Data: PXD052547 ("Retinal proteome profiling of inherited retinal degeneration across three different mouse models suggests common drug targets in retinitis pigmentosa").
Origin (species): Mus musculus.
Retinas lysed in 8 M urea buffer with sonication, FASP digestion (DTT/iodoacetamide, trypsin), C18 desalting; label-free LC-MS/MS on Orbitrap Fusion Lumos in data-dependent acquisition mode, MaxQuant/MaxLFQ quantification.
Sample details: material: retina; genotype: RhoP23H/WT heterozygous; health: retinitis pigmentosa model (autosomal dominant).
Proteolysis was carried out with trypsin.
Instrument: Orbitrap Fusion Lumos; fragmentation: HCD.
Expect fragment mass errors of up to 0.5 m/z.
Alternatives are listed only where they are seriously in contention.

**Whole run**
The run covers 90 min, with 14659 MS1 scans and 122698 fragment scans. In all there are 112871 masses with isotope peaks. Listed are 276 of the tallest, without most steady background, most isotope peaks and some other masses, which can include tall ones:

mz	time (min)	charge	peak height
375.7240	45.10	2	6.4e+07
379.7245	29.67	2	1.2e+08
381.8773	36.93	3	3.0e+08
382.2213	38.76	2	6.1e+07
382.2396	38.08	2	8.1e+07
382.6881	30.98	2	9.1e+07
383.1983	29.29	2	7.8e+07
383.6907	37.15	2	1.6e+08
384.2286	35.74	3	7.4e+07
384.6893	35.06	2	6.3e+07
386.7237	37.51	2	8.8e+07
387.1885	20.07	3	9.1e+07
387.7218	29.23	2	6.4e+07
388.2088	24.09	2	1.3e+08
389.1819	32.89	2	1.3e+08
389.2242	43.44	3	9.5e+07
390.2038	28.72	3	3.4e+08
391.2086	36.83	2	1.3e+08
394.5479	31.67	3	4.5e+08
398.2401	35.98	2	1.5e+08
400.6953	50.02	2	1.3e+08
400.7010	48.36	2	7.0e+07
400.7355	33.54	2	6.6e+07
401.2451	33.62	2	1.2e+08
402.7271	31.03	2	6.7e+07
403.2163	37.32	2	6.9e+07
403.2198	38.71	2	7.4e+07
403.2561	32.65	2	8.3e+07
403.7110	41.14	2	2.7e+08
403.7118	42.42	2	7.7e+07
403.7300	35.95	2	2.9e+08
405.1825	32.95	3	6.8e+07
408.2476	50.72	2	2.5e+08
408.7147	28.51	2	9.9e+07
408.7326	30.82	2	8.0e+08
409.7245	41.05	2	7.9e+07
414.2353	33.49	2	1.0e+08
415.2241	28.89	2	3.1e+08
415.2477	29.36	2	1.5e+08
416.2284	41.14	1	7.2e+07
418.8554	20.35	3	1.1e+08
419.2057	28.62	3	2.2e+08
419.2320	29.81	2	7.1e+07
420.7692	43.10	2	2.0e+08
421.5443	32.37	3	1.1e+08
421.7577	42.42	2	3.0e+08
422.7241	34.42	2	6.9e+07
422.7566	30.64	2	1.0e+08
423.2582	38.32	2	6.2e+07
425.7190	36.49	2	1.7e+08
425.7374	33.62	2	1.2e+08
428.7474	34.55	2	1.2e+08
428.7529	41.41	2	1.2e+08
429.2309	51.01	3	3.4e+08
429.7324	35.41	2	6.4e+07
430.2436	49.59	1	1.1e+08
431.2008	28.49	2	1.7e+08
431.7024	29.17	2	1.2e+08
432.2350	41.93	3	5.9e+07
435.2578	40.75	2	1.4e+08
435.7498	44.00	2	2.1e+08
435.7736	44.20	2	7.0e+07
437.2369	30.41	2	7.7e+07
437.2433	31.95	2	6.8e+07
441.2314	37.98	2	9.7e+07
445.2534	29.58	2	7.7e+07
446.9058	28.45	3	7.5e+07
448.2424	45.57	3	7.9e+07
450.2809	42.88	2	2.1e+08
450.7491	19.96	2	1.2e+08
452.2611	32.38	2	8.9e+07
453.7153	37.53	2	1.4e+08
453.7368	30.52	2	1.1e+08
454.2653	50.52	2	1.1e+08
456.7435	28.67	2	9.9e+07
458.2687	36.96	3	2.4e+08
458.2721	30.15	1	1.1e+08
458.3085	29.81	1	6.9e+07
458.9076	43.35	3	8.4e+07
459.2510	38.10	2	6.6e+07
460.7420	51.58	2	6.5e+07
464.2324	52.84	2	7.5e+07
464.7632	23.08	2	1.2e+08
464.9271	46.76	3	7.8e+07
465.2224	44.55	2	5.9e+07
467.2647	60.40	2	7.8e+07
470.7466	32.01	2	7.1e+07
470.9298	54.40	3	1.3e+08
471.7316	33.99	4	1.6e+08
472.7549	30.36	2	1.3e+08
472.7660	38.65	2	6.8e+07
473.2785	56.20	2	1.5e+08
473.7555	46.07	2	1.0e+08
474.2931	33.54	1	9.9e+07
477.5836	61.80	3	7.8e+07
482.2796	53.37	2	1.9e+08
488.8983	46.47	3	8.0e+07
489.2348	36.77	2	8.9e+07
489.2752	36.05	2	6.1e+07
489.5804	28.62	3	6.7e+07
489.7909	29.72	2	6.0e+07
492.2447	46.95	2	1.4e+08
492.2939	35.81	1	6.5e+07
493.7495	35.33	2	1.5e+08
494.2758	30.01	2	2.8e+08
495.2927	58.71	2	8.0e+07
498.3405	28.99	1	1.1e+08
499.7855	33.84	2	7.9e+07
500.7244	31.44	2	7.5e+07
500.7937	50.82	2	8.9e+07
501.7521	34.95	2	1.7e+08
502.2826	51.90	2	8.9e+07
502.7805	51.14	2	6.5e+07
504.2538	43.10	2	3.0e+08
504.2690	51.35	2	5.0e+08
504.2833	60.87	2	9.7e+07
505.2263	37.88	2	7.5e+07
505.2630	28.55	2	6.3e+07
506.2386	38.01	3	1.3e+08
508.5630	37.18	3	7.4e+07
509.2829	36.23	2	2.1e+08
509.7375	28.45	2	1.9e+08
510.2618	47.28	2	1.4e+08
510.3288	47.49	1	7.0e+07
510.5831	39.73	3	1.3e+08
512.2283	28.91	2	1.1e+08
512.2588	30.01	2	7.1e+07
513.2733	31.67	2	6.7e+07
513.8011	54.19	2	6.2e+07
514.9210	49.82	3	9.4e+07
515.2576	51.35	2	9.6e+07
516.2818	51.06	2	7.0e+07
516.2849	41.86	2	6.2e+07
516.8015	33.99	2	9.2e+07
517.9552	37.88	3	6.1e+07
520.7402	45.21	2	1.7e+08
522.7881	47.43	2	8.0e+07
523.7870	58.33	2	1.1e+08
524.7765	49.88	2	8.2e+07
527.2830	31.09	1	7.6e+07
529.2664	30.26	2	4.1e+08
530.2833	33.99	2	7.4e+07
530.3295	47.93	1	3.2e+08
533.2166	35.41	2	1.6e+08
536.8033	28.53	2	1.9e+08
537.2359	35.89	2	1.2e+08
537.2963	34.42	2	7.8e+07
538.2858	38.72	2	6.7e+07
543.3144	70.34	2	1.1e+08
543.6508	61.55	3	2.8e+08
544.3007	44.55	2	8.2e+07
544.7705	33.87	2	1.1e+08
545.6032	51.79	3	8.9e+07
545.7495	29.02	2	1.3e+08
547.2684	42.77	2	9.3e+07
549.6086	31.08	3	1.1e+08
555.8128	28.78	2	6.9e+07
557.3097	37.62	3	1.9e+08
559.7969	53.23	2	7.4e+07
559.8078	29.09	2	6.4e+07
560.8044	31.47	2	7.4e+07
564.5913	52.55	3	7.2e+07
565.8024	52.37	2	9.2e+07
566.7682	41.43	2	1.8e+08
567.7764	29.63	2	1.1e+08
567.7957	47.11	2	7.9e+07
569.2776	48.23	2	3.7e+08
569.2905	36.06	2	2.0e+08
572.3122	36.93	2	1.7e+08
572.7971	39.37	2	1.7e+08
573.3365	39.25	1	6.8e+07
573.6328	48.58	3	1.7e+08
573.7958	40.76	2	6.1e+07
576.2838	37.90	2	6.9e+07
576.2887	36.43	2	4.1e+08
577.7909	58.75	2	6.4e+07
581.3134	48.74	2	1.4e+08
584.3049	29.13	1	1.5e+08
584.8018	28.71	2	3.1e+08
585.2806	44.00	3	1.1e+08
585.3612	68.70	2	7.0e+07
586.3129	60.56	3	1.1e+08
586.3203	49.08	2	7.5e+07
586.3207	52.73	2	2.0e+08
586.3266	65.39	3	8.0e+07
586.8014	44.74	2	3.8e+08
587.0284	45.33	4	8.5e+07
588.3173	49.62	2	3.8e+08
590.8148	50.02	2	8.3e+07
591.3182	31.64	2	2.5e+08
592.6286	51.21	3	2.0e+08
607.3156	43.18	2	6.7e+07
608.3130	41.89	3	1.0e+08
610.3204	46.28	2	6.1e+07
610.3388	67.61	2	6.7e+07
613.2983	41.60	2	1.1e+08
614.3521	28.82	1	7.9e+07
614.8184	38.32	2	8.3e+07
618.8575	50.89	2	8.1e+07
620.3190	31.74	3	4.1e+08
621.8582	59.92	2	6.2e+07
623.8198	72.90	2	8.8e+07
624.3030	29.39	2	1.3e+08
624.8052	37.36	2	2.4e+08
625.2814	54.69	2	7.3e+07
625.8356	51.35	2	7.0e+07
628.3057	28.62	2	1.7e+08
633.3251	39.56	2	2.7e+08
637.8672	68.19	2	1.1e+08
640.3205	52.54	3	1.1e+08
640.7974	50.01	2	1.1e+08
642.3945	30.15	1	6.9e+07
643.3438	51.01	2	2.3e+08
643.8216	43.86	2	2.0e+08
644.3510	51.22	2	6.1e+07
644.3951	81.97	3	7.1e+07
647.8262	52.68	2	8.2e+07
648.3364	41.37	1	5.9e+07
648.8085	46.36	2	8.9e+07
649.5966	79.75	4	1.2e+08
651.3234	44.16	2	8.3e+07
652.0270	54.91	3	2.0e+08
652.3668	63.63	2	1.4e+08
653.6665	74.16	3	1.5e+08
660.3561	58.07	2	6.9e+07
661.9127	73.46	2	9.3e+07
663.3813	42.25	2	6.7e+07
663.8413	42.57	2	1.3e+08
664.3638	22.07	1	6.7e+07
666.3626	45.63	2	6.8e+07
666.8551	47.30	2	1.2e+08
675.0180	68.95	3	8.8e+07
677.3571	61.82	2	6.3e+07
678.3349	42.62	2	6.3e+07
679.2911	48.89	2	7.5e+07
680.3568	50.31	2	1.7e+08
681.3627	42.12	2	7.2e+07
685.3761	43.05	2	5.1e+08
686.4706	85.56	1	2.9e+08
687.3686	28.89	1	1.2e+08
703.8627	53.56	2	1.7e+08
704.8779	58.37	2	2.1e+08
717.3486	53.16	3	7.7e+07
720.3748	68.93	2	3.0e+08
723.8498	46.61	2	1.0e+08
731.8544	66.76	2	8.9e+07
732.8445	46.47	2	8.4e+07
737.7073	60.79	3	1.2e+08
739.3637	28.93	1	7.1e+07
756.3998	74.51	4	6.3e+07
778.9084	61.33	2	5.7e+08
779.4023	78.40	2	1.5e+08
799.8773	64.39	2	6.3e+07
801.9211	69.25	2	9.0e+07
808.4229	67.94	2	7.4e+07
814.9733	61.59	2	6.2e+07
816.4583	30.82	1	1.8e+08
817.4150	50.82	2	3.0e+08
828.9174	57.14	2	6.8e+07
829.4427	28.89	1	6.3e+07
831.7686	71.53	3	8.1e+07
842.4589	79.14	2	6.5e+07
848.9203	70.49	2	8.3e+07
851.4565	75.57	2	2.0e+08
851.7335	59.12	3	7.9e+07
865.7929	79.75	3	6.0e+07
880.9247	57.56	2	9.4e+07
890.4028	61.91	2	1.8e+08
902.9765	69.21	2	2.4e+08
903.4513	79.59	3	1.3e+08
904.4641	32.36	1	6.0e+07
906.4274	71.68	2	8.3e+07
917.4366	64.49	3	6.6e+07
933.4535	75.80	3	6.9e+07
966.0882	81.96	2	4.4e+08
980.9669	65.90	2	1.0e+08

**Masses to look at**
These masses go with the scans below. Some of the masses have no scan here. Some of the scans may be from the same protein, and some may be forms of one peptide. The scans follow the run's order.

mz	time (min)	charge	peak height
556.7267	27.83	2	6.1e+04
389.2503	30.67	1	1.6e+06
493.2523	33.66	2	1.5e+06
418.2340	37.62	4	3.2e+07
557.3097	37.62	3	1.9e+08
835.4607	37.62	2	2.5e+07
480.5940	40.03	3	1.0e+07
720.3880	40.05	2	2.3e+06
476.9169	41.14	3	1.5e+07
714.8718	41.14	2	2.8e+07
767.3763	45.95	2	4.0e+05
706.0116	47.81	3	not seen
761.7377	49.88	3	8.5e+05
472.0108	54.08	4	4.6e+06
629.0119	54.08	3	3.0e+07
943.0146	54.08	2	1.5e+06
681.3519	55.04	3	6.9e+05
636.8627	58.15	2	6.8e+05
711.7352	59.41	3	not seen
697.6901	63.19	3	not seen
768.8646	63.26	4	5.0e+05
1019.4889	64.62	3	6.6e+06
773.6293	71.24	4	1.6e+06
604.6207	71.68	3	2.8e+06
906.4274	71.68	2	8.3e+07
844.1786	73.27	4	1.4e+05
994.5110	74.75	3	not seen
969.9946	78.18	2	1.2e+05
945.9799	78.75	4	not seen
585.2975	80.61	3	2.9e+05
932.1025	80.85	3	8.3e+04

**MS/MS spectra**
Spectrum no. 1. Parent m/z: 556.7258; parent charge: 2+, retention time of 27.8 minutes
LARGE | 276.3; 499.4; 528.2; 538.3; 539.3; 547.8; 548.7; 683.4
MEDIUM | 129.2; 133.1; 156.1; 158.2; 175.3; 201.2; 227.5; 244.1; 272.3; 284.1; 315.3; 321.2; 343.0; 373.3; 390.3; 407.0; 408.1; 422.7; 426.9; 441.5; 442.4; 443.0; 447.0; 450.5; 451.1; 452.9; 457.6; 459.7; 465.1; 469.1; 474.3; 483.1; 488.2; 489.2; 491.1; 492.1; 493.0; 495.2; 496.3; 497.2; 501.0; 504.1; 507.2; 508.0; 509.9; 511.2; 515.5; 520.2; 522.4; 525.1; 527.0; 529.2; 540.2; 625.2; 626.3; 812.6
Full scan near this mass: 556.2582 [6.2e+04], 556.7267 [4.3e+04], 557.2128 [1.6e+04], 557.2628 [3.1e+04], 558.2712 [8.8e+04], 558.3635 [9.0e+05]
Likeliest peptide: DPC[Carbamidomethyl]DHPDTR
Estimated confidence: almost certain, 99%
Source protein: UMP-CMP kinase 2, mitochondrial (Cmpk2, Q3U5Q7)
Peaks accounted for: y1 = 175.3, y2 = 276.3, y8++ = 499.4, y1-NH3 = 158.2, b3 or y3-H2O = 373.3, b4 or y4 = 488.2, b5 or y5 = 625.2, precursor-H2O++ = 547.8, precursor-NH3++ = 548.7

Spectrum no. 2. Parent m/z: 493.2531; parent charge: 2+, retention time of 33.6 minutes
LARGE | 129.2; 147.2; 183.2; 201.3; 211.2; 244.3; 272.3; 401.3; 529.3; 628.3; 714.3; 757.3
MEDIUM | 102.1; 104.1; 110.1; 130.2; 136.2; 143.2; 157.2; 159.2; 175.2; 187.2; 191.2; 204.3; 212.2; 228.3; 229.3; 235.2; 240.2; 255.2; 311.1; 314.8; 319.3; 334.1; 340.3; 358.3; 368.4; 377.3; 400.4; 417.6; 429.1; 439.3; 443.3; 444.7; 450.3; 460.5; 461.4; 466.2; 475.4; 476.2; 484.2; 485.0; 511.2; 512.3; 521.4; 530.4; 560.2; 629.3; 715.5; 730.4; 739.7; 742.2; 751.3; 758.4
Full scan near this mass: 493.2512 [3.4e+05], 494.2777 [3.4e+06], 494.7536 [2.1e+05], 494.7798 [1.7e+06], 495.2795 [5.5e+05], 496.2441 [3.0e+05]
Likeliest peptide: EVEVQEPR
Estimated confidence: almost certain, 99%
Source protein: Putative nucleotidyltransferase MAB21L1 (Mab21l1, O70299) (or a close relative)
Peaks accounted for: y1 = 175.2, y2 = 272.3, y3 = 401.3, y4 = 529.3, y5 = 628.3, y5++ = 314.8, y6 = 757.3, b2 = 229.3, b3 = 358.3, b6 = 714.3, y1-H2O = 157.2, y2-NH3 = 255.2, b2-H2O = 211.2, b3-H2O = 340.3, b4-H2O = 439.3, a1 = 102.1, a2 = 201.3, precursor-H2O++ = 484.2, y4 13C = 530.4, y5 13C = 629.3, y6 13C = 758.4

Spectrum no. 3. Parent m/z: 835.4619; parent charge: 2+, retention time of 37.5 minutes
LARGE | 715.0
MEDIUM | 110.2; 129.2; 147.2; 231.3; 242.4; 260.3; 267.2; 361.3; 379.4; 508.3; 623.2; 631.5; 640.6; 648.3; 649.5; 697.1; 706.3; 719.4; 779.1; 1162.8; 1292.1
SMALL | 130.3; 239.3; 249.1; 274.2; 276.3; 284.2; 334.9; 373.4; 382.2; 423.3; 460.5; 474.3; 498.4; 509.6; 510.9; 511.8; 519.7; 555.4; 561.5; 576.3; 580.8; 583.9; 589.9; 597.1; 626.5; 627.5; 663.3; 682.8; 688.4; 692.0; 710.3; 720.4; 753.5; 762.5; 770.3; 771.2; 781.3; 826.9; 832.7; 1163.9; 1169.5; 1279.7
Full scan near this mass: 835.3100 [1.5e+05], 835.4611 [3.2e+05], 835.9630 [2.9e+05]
Likeliest peptide: IKHEDTNLASSTIIK
Estimated confidence: almost certain, 99%
Source protein: S-arrestin (Sag, P20443)
Peaks accounted for: y1 = 147.2, y2 = 260.3, y3 = 373.4, y4 = 474.3, y5 = 561.5, y6 = 648.3, y7 = 719.4, y11 = 1162.8, y13++ = 715.0, y14++ = 779.1, b2 = 242.4, b3 = 379.4, b4 = 508.3, y1-H2O = 129.2, y6-NH3 = 631.5, b3-H2O = 361.3, b12-H2O = 1279.7, b12-H2O++ = 640.6, b13-H2O++ = 697.1, imm(H) = 110.2, y7 13C = 720.4, y11 13C = 1163.9

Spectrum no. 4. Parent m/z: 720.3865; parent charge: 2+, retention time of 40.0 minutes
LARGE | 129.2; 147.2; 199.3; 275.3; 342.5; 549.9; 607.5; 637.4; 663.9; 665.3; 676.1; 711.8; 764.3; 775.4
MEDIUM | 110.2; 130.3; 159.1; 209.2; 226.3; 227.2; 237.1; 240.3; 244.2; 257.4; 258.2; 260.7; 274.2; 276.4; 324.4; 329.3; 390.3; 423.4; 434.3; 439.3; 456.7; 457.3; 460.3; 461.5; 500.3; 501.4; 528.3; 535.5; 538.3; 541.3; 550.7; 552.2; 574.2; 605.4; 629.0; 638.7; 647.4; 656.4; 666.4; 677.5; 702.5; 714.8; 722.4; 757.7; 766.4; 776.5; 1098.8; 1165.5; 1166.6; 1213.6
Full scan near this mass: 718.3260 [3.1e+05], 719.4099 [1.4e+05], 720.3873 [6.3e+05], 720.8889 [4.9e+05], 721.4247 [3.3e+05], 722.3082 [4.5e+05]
Likeliest peptide: ILDWHVANTDKK
Estimated confidence: almost certain, 99%
Source protein: Transaldolase (Taldo1, Q93092)
Peaks accounted for: y1 = 147.2, y2 = 275.3, y3 = 390.3, y5 = 605.4, y6 = 676.1, y7 = 775.4, y8++ = 456.7, y9 = 1098.8, y9++ = 549.9, y10 = 1213.6, y10++ = 607.5, y11++ = 663.9, b2 = 227.2, b3 = 342.5, b4 = 528.3, b5 = 665.3, b6 = 764.3, b10 = 1165.5, y1-H2O = 129.2, y2-NH3 = 258.2, b2-H2O = 209.2, b5-H2O = 647.4, a2 = 199.3, a4 = 500.3, a5 = 637.4, precursor-H2O++ = 711.8, imm(H) = 110.2, imm(W) = 159.1, b5 13C = 666.4, y7 13C = 776.5, b10 13C = 1166.6

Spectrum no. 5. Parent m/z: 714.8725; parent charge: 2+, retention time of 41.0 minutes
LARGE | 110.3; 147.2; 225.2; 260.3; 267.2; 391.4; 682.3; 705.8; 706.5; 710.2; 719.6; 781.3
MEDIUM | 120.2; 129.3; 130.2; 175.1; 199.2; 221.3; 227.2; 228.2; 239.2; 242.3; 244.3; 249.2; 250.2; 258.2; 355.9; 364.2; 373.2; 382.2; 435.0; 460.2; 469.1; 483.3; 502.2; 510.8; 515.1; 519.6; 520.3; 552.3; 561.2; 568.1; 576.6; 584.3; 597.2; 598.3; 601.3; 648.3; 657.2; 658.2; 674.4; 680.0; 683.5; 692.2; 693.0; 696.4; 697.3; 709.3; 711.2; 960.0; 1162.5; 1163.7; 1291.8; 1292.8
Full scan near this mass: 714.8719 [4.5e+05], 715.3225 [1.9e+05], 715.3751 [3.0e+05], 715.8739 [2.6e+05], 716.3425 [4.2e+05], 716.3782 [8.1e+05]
Relative to scan 3, this peptide measures about 241.18 Da lighter. Recurring here: scan 3's y1, y2, y3, y5, y6, y7 and y11. Shifted by that mass: scan 3's b4 to 267.2 (b2 here).
Likeliest peptide: HEDTNLASSTIIK
Estimated confidence: almost certain, 99%
Source protein: S-arrestin (Sag, P20443)
Peaks accounted for: y1 = 147.2, y2 = 260.3, y3 = 373.2, y5 = 561.2, y6 = 648.3, y7 = 719.6, y11 = 1162.5, y12 = 1291.8, b2 = 267.2, b3 = 382.2, b4 = 483.3, b5 = 597.2, b6 = 710.2, b6++ = 355.9, b7 = 781.3, b7++ = 391.4, b8++ = 435.0, y1-H2O = 129.3, y2-H2O = 242.3, b2-H2O = 249.2, b3-H2O = 364.2, a2 = 239.2, precursor-H2O++ = 705.8, b5 13C = 598.3, b6 13C = 711.2, y12 13C = 1292.8

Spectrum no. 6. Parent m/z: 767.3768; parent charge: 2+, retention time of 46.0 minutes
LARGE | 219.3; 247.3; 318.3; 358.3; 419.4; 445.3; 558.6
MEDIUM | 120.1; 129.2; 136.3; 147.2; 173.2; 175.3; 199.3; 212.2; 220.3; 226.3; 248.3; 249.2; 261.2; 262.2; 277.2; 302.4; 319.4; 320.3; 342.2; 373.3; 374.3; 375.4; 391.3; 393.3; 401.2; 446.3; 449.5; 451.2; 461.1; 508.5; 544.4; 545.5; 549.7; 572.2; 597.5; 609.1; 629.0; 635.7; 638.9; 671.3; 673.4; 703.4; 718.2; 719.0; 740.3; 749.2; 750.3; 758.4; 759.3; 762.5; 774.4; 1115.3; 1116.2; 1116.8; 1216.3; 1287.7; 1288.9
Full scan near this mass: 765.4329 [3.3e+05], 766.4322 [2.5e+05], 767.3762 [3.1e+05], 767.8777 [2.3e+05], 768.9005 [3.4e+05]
Likeliest peptide: VFATPEDTEVSPNK
Estimated confidence: almost certain, 99%
Source protein: Basal cell adhesion molecule (Bcam, Q9R069)
Peaks accounted for: y1 = 147.2, y2 = 261.2, y3 = 358.3, y4 = 445.3, y5 = 544.4, y6 = 673.4, y7 = 774.4, y10++ = 558.6, y11++ = 609.1, y12 = 1287.7, y13++ = 718.2, b2 = 247.3, b3 = 318.3, b4 = 419.4, y1-H2O = 129.2, b4-H2O = 401.2, a2 = 219.3, a4 = 391.3, precursor-H2O++ = 758.4, imm(F) = 120.1, y4 13C = 446.3, y5 13C = 545.5

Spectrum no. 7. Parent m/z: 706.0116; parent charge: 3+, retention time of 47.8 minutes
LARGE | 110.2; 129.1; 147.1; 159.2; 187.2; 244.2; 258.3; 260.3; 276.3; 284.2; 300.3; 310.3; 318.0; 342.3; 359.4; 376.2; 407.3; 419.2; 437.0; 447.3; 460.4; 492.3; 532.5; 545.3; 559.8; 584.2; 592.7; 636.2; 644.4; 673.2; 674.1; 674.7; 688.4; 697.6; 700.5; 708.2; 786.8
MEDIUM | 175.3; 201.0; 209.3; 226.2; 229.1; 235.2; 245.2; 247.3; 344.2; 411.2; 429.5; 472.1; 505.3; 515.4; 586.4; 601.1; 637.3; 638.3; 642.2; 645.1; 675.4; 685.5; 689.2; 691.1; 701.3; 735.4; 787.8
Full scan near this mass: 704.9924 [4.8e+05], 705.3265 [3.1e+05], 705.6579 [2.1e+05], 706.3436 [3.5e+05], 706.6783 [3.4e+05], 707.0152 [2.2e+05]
Likeliest peptide: SVDKDPMLLSGTHVMEGSGR
Estimated confidence: highly likely, 90%
Source protein: Plasma membrane calcium-transporting ATPase 2 (Atp2b2, Q9R0K7)
Peaks accounted for: y1 = 175.3, y4 = 376.2, y5 = 505.3, y6 = 636.2, y7 = 735.4, y12+++ = 411.2, y15++ = 786.8, b2 = 187.2, b5 = 545.3, b6 = 642.2, a2 = 159.2, imm(H) = 110.2, y6 13C = 637.3

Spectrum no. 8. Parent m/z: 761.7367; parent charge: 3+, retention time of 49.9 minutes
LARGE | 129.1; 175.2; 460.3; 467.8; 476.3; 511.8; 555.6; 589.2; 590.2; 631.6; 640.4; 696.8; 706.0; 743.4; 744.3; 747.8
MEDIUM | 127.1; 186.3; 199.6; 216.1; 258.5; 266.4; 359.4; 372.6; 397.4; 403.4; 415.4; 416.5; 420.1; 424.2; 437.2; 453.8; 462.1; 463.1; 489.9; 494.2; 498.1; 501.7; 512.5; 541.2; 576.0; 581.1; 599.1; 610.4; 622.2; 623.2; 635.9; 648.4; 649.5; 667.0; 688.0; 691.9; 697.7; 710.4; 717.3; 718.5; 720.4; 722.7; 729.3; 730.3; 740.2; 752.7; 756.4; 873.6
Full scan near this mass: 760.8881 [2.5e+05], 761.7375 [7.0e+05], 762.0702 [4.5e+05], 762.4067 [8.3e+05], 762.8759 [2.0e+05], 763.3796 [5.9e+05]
Likeliest peptide: no reliable match

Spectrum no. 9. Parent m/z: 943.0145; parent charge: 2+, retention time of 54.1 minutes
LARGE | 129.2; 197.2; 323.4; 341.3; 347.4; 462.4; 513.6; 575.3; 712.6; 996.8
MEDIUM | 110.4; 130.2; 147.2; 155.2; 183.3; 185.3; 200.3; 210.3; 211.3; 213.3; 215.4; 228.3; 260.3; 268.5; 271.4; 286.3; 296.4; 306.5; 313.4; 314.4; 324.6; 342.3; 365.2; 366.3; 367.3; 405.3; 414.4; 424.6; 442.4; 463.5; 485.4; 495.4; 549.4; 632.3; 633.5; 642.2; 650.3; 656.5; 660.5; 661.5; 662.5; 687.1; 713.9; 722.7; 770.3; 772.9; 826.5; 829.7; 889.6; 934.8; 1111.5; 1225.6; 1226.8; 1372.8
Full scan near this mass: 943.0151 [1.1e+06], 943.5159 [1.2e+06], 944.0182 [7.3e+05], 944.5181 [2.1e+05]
Likeliest peptide: KVITAFNDGLNHLDSLK
Estimated confidence: almost certain, 99%
Source protein: Beta-globin (Hbb-bs, A8DUK4)
Peaks accounted for: y1 = 147.2, y2 = 260.3, y3 = 347.4, y4 = 462.4, y5 = 575.3, y6 = 712.6, y7 = 826.5, y9 = 996.8, y10 = 1111.5, y11 = 1225.6, y12 = 1372.8, y12++ = 687.1, y13++ = 722.7, y15++ = 829.7, b2 = 228.3, b3 = 341.3, b4 = 442.4, b5 = 513.6, b6 = 660.5, b8 = 889.6, y1-H2O = 129.2, b2-H2O = 210.3, b3-H2O = 323.4, b5-H2O = 495.4, a2 = 200.3, a3 = 313.4, a4 = 414.4, a5 = 485.4, imm(H) = 110.4, y4 13C = 463.5, b6 13C = 661.5

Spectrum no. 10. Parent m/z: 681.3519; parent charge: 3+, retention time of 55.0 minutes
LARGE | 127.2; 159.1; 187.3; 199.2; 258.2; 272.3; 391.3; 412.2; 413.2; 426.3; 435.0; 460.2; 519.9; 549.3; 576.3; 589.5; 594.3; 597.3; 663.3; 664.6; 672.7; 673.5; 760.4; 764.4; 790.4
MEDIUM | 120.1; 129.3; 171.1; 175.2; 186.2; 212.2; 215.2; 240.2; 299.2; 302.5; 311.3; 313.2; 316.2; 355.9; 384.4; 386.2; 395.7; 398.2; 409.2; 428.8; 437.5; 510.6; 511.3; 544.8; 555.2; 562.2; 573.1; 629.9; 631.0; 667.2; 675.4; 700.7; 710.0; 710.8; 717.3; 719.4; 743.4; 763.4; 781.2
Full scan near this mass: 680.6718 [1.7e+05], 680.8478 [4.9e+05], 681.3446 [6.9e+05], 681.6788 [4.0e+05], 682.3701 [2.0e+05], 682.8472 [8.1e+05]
Against scan 5, this peptide measures about 613.30 Da heavier. The peaks in common include that scan's b5, b6++, b7, b7++ and b8++. Moved by the same mass: that scan's y1 to 760.4 (y6 here).
Likeliest peptide: HEDTNLASSTIIK[Carbamyl]EGIDR
Estimated confidence: highly likely, 90%
Source protein: S-arrestin (Sag, P20443)
Peaks accounted for: y1 = 175.2, y4 = 460.2, y5 = 589.5, y6 = 760.4, y7++ = 437.5, y9++ = 544.8, y12++ = 667.2, b5 = 597.3, b5++ = 299.2, b6++ = 355.9, b7 = 781.2, b7++ = 391.3, b8++ = 435.0, y6-NH3 = 743.4, b7-H2O = 763.4, precursor-H2O+++ = 675.4

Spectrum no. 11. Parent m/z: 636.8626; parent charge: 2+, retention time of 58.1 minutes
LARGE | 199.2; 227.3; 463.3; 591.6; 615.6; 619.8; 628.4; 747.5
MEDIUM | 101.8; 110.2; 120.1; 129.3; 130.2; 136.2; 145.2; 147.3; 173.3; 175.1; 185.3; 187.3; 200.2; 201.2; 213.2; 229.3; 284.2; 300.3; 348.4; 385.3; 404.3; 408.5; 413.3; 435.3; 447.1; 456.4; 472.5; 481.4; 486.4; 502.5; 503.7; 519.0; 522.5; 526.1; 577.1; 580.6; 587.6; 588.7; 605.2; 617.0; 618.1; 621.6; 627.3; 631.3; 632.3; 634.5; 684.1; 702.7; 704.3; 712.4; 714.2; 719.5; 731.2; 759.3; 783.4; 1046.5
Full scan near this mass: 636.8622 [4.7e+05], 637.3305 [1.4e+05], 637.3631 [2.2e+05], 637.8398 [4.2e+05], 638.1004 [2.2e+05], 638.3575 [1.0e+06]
Likeliest peptide: LLGELLK[Carbamyl]DNSK
Estimated confidence: highly likely, 90%
Source protein: Transaldolase (Taldo1, Q93092)
Peaks accounted for: y1 = 147.3, y3 = 348.4, y4 = 463.3, y5 = 634.5, y6 = 747.5, y9 = 1046.5, y10++ = 580.6, b2 = 227.3, b3 = 284.2, b4 = 413.3, y1-H2O = 129.3, a2 = 199.2, a4 = 385.3

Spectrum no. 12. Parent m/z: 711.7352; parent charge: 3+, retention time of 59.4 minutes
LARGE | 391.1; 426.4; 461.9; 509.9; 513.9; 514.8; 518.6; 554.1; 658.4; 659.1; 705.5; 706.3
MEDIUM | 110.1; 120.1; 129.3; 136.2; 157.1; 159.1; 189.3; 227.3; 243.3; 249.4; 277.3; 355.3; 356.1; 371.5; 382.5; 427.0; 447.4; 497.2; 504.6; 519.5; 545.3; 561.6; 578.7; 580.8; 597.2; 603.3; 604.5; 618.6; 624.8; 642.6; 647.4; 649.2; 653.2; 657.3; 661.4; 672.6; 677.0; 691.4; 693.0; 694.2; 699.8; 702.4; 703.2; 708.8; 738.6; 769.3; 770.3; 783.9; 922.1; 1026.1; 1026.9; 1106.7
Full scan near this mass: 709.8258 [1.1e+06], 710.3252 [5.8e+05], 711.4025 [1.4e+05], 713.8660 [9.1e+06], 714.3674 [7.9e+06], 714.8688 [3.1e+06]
Likeliest peptide: VRPGSVLAAALAPQEATEPVR with an M+1 precursor
Estimated confidence: more likely than not, 75%
Source protein: G protein-regulated inducer of neurite outgrowth 1 (Gprin1, Q3UNH4), if the peptide is right
Peaks accounted for: y9++ = 513.9, y13++ = 677.0, y15++ = 769.3, b5 = 497.2, b5++ = 249.4, b7++ = 355.3, b8++ = 391.1, b9++ = 426.4, b10++ = 461.9, b11++ = 518.6, b12 = 1106.7, b12++ = 554.1, y1-H2O = 157.1, b7-H2O = 691.4, precursor-H2O+++ = 705.5

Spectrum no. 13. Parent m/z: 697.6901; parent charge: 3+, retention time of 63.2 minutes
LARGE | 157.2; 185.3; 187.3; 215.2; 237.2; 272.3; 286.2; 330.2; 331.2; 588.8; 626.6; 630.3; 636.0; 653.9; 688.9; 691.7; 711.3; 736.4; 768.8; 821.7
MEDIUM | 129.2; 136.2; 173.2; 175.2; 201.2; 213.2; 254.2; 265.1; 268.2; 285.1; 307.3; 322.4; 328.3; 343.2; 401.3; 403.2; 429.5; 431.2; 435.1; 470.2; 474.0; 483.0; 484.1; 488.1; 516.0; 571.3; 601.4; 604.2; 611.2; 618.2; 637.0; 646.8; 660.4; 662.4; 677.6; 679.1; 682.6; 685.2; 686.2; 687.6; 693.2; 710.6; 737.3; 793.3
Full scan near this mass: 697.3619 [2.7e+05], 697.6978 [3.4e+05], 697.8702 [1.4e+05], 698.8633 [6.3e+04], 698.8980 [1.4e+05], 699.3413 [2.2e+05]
Likeliest peptide: LATYGITVAELTGDHQLC[Carbamidomethyl]K with an M+1 precursor
Estimated confidence: highly likely, 85%
Source protein: U5 small nuclear ribonucleoprotein 200 kDa helicase (Snrnp200, Q6P4T2)
Peaks accounted for: y2 = 307.3, y5 = 685.2, y12++ = 686.2, y13++ = 736.4, y15++ = 821.7, b2 = 185.3, b3 = 286.2, y1-H2O = 129.2, y3-NH3 = 403.2, b3-H2O = 268.2, a2 = 157.2, y17+++ or y11++ = 636.0, precursor-H2O+++ = 691.7, imm(Y) = 136.2

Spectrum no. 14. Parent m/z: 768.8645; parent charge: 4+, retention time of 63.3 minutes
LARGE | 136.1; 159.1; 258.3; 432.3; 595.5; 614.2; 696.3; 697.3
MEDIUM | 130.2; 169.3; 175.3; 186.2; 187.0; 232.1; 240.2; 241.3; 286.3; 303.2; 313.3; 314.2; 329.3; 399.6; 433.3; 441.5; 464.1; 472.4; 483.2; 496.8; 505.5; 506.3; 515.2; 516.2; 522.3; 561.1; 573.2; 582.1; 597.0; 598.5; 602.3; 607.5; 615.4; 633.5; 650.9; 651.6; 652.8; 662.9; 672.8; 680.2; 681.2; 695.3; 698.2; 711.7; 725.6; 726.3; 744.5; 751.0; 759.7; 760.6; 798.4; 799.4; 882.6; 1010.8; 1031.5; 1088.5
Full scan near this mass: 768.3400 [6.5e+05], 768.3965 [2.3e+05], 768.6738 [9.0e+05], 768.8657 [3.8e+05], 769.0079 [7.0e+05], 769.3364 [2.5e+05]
Likeliest peptide: LM[Oxidation]HPQPEDPAKESVQDEN[Deamidated]LVFEEFAR
Estimated confidence: less likely, 15%
Lower-ranked matches: LM[Oxidation]HPQPEDPAKESVQDENLVFEEFAR with an M+1 precursor (less likely, 10%); LM[Oxidation]HPQ[Deamidated]PEDPAKESVQDENLVFEEFAR (less likely, 10%); LM[Oxidation]HPQPEDPAKESVQ[Deamidated]DENLVFEEFAR (less likely, 10%)
Source protein: S-arrestin (Sag, P20443), if the peptide is right
Peaks accounted for (top candidate): y4 = 522.3, y6 = 798.4, b19++ = 1088.5

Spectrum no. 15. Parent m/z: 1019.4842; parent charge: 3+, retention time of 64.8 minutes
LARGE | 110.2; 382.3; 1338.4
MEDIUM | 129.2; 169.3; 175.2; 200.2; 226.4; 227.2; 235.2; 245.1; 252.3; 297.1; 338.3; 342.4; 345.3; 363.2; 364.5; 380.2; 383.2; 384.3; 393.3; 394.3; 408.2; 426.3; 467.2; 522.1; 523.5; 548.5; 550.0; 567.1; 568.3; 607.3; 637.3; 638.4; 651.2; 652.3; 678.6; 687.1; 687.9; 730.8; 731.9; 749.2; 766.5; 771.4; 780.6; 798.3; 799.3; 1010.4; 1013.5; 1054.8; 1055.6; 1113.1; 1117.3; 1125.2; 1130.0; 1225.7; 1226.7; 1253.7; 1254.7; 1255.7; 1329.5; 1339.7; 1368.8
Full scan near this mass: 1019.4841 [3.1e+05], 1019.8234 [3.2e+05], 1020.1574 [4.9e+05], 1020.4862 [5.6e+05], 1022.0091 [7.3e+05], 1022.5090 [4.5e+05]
Likeliest peptide: LMHPQPEDPAKESVQDEN[Deamidated]LVFEEFAR
Estimated confidence: about even, 60%
Lower-ranked matches: LMHPQPEDPAKESVQ[Deamidated]DENLVFEEFAR (less likely, 35%)
Source protein: S-arrestin (Sag, P20443)
Peaks accounted for (top candidate): y1 = 175.2, y3 = 393.3, y4 = 522.1, y5 = 651.2, y6 = 798.3, y8 = 1010.4, y10 = 1254.7, y21++ = 1225.7, y23++ = 1338.4, b2 = 245.1, b3 = 382.3, b5 = 607.3, b9++ = 523.5, b13++ = 730.8, b14++ = 780.6, b20++ = 1130.0, b14-H2O++ = 771.4, precursor-H2O+++ = 1013.5, imm(H) = 110.2, b3 13C = 383.2, y5 13C = 652.3, y6 13C = 799.3, y10 13C = 1255.7

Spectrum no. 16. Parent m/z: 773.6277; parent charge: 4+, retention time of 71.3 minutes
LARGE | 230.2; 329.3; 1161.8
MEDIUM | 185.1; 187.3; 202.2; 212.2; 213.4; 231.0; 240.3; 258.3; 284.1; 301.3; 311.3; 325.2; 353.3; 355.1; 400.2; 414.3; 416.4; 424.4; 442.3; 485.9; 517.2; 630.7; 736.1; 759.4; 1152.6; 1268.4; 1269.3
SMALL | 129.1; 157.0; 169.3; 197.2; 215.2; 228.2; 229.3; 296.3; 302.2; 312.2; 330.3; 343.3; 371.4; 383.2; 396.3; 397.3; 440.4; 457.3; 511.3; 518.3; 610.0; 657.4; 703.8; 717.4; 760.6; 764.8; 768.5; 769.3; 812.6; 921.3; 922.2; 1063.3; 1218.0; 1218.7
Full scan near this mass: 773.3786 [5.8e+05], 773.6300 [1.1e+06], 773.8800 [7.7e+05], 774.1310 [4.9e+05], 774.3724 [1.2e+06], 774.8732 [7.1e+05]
Likeliest peptide: DNVAGVTLPVFEHYHEGTDSYELTGLAR with an M+1 precursor
Estimated confidence: less likely, 35%
Source protein: V-type proton ATPase subunit D (Atp6v1d, P57746), if the peptide is right
Peaks accounted for: y4 = 416.4, y6 = 630.7, y18++ = 1063.3, y21++ = 1218.0, y22++ = 1268.4, b2 = 230.2, b3 = 329.3, b4 = 400.2, b5 = 457.3, b7 = 657.4, b2-H2O = 212.2, b3-H2O = 311.3, b4-NH3 = 383.2, a2 = 202.2, a3 = 301.3, y5 or y14+++ = 517.2

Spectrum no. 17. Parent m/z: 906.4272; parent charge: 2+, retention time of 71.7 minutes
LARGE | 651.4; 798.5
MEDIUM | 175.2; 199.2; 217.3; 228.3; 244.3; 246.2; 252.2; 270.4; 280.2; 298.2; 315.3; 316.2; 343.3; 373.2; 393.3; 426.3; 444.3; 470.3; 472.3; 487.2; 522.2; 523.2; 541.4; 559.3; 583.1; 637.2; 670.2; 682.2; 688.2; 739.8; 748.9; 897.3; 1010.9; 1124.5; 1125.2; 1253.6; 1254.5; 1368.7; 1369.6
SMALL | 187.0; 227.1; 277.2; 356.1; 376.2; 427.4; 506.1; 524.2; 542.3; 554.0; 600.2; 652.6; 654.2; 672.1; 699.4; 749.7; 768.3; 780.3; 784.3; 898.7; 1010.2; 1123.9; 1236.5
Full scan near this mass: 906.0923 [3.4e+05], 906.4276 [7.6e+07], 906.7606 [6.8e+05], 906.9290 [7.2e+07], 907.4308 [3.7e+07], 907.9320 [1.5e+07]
Likeliest peptide: ESVQDENLVFEEFAR
Estimated confidence: almost certain, 99%
Source protein: S-arrestin (Sag, P20443)
Peaks accounted for: y1 = 175.2, y2 = 246.2, y3 = 393.3, y4 = 522.2, y5 = 651.4, y6 = 798.5, y8++ = 506.1, y9 = 1124.5, y10 = 1253.6, y11 = 1368.7, y12++ = 748.9, b2 = 217.3, b3 = 316.2, b4 = 444.3, b5 = 559.3, y2-H2O = 228.3, y3-NH3 = 376.2, b2-H2O = 199.2, b3-H2O = 298.2, b4-H2O = 426.3, b5-H2O = 541.4, b6-H2O = 670.2, b7-H2O = 784.3, b4-H2O 13C = 427.4, y4 13C = 523.2, y10 13C = 1254.5, y11 13C = 1369.6

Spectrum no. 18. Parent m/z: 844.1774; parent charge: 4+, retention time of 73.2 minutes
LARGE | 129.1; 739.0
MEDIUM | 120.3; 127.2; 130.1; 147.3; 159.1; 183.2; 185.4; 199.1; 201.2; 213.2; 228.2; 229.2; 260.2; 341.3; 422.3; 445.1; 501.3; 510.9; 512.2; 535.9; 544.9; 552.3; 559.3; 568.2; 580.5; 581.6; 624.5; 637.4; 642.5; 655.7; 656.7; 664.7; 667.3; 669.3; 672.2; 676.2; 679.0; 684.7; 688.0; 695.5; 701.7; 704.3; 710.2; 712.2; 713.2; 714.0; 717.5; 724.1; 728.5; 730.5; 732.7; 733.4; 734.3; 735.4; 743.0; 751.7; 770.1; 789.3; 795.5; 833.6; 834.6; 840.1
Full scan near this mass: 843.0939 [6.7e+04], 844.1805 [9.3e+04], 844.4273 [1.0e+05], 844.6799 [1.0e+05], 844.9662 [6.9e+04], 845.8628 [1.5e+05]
Against scan 9, the neutral mass is about 1488.67 Da heavier. The peaks in common include that scan's b2, b3 and y1.
Likeliest peptide: KVITAFNDGLNHLDSLK[Carbamyl]GTFASLSELHC[Carbamidomethyl]DK
Estimated confidence: more likely than not, 70%
Source protein: Beta-globin (Hbb-bs, A8DUK4), if the peptide is right
Peaks accounted for: y1 = 147.3, y3 = 422.3, y4 = 559.3, y5 = 672.2, b2 = 228.2, b3 = 341.3, b14++ = 770.1, b17+++ = 637.4, b20+++ = 739.0, y1-H2O = 129.1, y19-H2O+++ = 728.5, y10++ or b16+++ = 580.5, imm(F) = 120.3

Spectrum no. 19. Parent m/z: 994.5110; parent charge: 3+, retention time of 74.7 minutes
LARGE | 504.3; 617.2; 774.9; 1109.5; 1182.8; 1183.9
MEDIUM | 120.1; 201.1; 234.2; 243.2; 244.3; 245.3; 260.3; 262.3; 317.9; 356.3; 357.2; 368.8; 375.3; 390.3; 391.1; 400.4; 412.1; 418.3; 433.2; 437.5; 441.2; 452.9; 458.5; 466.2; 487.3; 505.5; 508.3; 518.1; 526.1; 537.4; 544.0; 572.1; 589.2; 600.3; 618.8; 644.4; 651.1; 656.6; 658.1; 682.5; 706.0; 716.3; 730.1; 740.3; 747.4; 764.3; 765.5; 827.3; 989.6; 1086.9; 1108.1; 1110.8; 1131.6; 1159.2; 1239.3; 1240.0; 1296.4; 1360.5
Likeliest peptide: NFQNIFPPSATLHLSNIPPSVSEDDLK with an M+1 precursor
Estimated confidence: highly likely, 85%
Lower-ranked matches: NFQNIFPPSATLHLSN[Deamidated]IPPSVSEDDLK (less likely, 5%)
Source protein: Polypyrimidine tract-binding protein 1 (Ptbp1, P17225)
Peaks accounted for (top candidate): y2 = 260.3, y3 = 375.3, y9 = 989.6, y10++ = 544.0, y21++ = 1109.5, y22++ = 1182.8, y23++ = 1239.3, y24++ = 1296.4, y25++ = 1360.5, b2 = 262.3, b3 = 390.3, b4 = 504.3, b5 = 617.2, b6 = 764.3, y2-NH3 = 243.2, y3-H2O = 357.2, b2-H2O = 244.3, b4-NH3 = 487.3, b6-NH3 = 747.4, a2 = 234.2, b5-NH3 or y11++ = 600.3, imm(F) = 120.1, b6 13C = 765.5

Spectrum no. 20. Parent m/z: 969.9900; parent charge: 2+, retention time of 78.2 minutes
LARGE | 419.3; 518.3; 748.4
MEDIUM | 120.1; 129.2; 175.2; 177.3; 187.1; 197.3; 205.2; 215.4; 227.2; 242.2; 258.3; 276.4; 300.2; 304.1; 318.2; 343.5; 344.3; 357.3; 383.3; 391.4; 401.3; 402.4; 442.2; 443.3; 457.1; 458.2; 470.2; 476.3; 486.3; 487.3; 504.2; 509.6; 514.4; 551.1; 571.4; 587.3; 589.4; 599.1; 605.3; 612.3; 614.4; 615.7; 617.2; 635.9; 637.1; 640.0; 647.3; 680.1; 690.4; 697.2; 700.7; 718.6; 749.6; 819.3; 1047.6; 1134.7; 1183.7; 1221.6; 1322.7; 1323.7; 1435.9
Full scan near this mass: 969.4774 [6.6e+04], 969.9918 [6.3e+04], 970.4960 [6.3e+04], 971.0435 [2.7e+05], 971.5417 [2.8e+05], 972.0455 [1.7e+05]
Likeliest peptide: GFLGELTSSEVATEVPFR
Estimated confidence: almost certain, 99%
Source protein: S-arrestin (Sag, P20443)
Peaks accounted for: y1 = 175.2, y3 = 419.3, y4 = 518.3, y5 = 647.3, y6 = 748.4, y7 = 819.3, y9 = 1047.6, y10 = 1134.7, y11 = 1221.6, y12 = 1322.7, y13 = 1435.9, b2 = 205.2, b3 = 318.2, b5 = 504.2, b6 = 617.2, y3-H2O = 401.3, b2-H2O = 187.1, b3-H2O = 300.2, b4-H2O = 357.3, b5-H2O = 486.3, a5 = 476.3, a6 = 589.4, a7 = 690.4, b7 or y13++ = 718.6, imm(F) = 120.1, y6 13C = 749.6, y12 13C = 1323.7

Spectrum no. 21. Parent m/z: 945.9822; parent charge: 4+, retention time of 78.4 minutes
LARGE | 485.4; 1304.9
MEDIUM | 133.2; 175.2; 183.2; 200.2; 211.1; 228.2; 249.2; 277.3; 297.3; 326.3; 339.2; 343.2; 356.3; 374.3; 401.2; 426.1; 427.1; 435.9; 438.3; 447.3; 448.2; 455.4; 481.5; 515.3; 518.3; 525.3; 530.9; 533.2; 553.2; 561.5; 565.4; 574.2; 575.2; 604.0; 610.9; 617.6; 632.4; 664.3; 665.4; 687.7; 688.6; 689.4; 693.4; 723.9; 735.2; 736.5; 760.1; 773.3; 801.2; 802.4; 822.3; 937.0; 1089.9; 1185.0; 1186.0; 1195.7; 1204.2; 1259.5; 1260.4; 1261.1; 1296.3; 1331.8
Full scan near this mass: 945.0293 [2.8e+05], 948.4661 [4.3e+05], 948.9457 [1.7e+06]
Likeliest peptide: QVQVDC[Carbamidomethyl]AC[Carbamidomethyl]VLPAQ[Deamidated]EPHLHPLLPDLLNSAVFQDR
Estimated confidence: less likely, 35%
Lower-ranked matches: QVQVDC[Carbamidomethyl]AC[Carbamidomethyl]VLPAQEPHLHPLLPDLLN[Deamidated]SAVFQDR (less likely, 25%); QVQVDC[Carbamidomethyl]AC[Carbamidomethyl]VLPAQEPHLHPLLPDLLNSAVFQDR with an M+1 precursor (less likely, 15%)
Source protein: UMP-CMP kinase 2, mitochondrial (Cmpk2, Q3U5Q7), if the peptide is right
Peaks accounted for (top candidate): y1 = 175.2, y4 = 565.4, y5 = 664.3, y6 = 735.2, y7 = 822.3, y9++ = 525.3, y23++ = 1304.9, b2 = 228.2, b3 = 356.3, b4 = 455.4, b9++ = 530.9, b21++ = 1204.2, b2-NH3 = 211.1, b3-NH3 = 339.2, b4-NH3 = 438.3, a2 = 200.2, a7 = 773.3, y14++ or b7 = 801.2, y5 13C = 665.4

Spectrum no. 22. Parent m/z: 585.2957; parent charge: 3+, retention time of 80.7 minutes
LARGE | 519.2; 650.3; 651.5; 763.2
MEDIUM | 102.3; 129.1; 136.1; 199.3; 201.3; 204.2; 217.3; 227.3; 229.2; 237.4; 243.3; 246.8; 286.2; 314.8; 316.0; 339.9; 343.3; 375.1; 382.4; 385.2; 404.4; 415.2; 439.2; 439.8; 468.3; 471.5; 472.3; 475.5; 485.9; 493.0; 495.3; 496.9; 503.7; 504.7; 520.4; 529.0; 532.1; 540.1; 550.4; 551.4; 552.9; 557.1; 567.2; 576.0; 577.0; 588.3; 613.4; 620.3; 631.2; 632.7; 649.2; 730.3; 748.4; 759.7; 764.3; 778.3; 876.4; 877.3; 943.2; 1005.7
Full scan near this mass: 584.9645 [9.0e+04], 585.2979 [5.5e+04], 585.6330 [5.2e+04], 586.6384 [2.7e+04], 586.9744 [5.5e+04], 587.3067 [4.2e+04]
Likeliest peptide: VGEVTYVELLMDAEGK with an M+1 precursor
Estimated confidence: highly likely, 90%
Source protein: Heterogeneous nuclear ribonucleoprotein M (Hnrnpm, Q9D0E1)
Peaks accounted for: y2 = 204.2, y4 = 404.4, y5 = 519.2, y6 = 650.3, y7 = 763.2, y7++ = 382.4, y8 = 876.4, y9 = 1005.7, b3 = 286.2, b4 = 385.2, b6 = 649.2, b7 = 748.4, b5-H2O = 468.3, a2 or y1-H2O = 129.1, b8++ or y8++ = 439.2, imm(Y) = 136.1, y5 13C = 520.4, y7 13C = 764.3

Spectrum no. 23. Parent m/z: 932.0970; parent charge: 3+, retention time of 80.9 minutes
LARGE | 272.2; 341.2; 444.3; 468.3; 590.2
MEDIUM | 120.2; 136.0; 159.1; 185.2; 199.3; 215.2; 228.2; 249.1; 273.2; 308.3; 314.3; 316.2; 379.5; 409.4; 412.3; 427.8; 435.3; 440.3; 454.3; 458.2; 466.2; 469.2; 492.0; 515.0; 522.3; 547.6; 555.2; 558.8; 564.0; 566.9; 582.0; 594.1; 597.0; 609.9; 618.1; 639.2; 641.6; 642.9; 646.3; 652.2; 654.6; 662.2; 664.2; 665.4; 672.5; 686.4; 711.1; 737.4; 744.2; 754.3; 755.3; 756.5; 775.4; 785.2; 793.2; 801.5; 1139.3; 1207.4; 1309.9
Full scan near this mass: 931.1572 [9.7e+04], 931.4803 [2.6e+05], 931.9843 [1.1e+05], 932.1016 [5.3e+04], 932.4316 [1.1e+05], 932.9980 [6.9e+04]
Likeliest peptide: GTLSVMDQFAQEIATC[Carbamidomethyl]SSNN[Deamidated]GNPVPR
Estimated confidence: highly likely, 85%
Source protein: Basal cell adhesion molecule (Bcam, Q9R069)
Peaks accounted for: y4 = 468.3, y7 = 754.3, b2 = 159.1, b5 = 458.2, b13++ = 711.1, b4-H2O = 341.2, b5-H2O = 440.3, b7-H2O = 686.4, y2 or b3 = 272.2, b14-H2O++ or y7-NH3 = 737.4, imm(F) = 120.2, y4 13C = 469.2

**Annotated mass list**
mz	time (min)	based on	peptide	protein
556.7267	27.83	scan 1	DPC[Carbamidomethyl]DHPDTR	Cmpk2
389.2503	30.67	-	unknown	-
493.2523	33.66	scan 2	EVEVQEPR	Mab21l1 (or a close relative)
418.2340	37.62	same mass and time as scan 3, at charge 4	IKHEDTNLASSTIIK	Sag
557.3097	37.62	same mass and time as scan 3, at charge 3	IKHEDTNLASSTIIK	Sag
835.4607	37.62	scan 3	IKHEDTNLASSTIIK	Sag
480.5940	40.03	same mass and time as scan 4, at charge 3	ILDWHVANTDKK	Taldo1
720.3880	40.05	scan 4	ILDWHVANTDKK	Taldo1
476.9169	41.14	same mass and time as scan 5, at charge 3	HEDTNLASSTIIK	Sag
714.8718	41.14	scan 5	HEDTNLASSTIIK	Sag
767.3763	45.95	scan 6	VFATPEDTEVSPNK	Bcam
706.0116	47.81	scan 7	SVDKDPMLLSGTHVMEGSGR	Atp2b2
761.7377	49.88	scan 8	unknown	-
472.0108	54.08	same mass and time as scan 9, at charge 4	KVITAFNDGLNHLDSLK	Hbb-bs
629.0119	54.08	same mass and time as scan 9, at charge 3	KVITAFNDGLNHLDSLK	Hbb-bs
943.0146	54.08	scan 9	KVITAFNDGLNHLDSLK	Hbb-bs
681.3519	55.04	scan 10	HEDTNLASSTIIK[Carbamyl]EGIDR	Sag
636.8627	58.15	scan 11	LLGELLK[Carbamyl]DNSK	Taldo1
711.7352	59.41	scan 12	VRPGSVLAAALAPQEATEPVR with an M+1 precursor (uncertain)	Gprin1, if the peptide is right
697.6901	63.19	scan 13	LATYGITVAELTGDHQLC[Carbamidomethyl]K with an M+1 precursor	Snrnp200
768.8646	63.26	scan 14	LM[Oxidation]HPQPEDPAKESVQDEN[Deamidated]LVFEEFAR (only a guess)	Sag, if the peptide is right
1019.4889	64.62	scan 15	LMHPQPEDPAKESVQDEN[Deamidated]LVFEEFAR (site uncertain)	Sag
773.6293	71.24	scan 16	DNVAGVTLPVFEHYHEGTDSYELTGLAR with an M+1 precursor (only a guess)	Atp6v1d, if the peptide is right
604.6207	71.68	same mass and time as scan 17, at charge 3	ESVQDENLVFEEFAR	Sag
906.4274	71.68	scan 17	ESVQDENLVFEEFAR	Sag
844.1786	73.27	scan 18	KVITAFNDGLNHLDSLK[Carbamyl]GTFASLSELHC[Carbamidomethyl]DK (uncertain)	Hbb-bs, if the peptide is right
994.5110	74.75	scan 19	NFQNIFPPSATLHLSNIPPSVSEDDLK with an M+1 precursor	Ptbp1
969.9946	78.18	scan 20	GFLGELTSSEVATEVPFR	Sag
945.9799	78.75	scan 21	QVQVDC[Carbamidomethyl]AC[Carbamidomethyl]VLPAQ[Deamidated]EPHLHPLLPDLLNSAVFQDR (only a guess)	Cmpk2, if the peptide is right
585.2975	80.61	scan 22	VGEVTYVELLMDAEGK with an M+1 precursor	Hnrnpm
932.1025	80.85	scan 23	GTLSVMDQFAQEIATC[Carbamidomethyl]SSNN[Deamidated]GNPVPR	Bcam

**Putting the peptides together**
- Scans 3, 5, 10, 15, 17 and 20: 6 peptides of S-arrestin (Sag, P20443). These scans cover residues 300-319 and 338-381 of its 403 residues. Scan 14 may belong here too.
- Scans 4 and 11: 2 peptides of Transaldolase (Taldo1, Q93092). These scans cover residues 193-204 and 259-269 of its 337 residues.
- Scans 6 and 23: 2 peptides of Basal cell adhesion molecule (Bcam, Q9R069). These scans cover residues 136-175 of its 622 residues.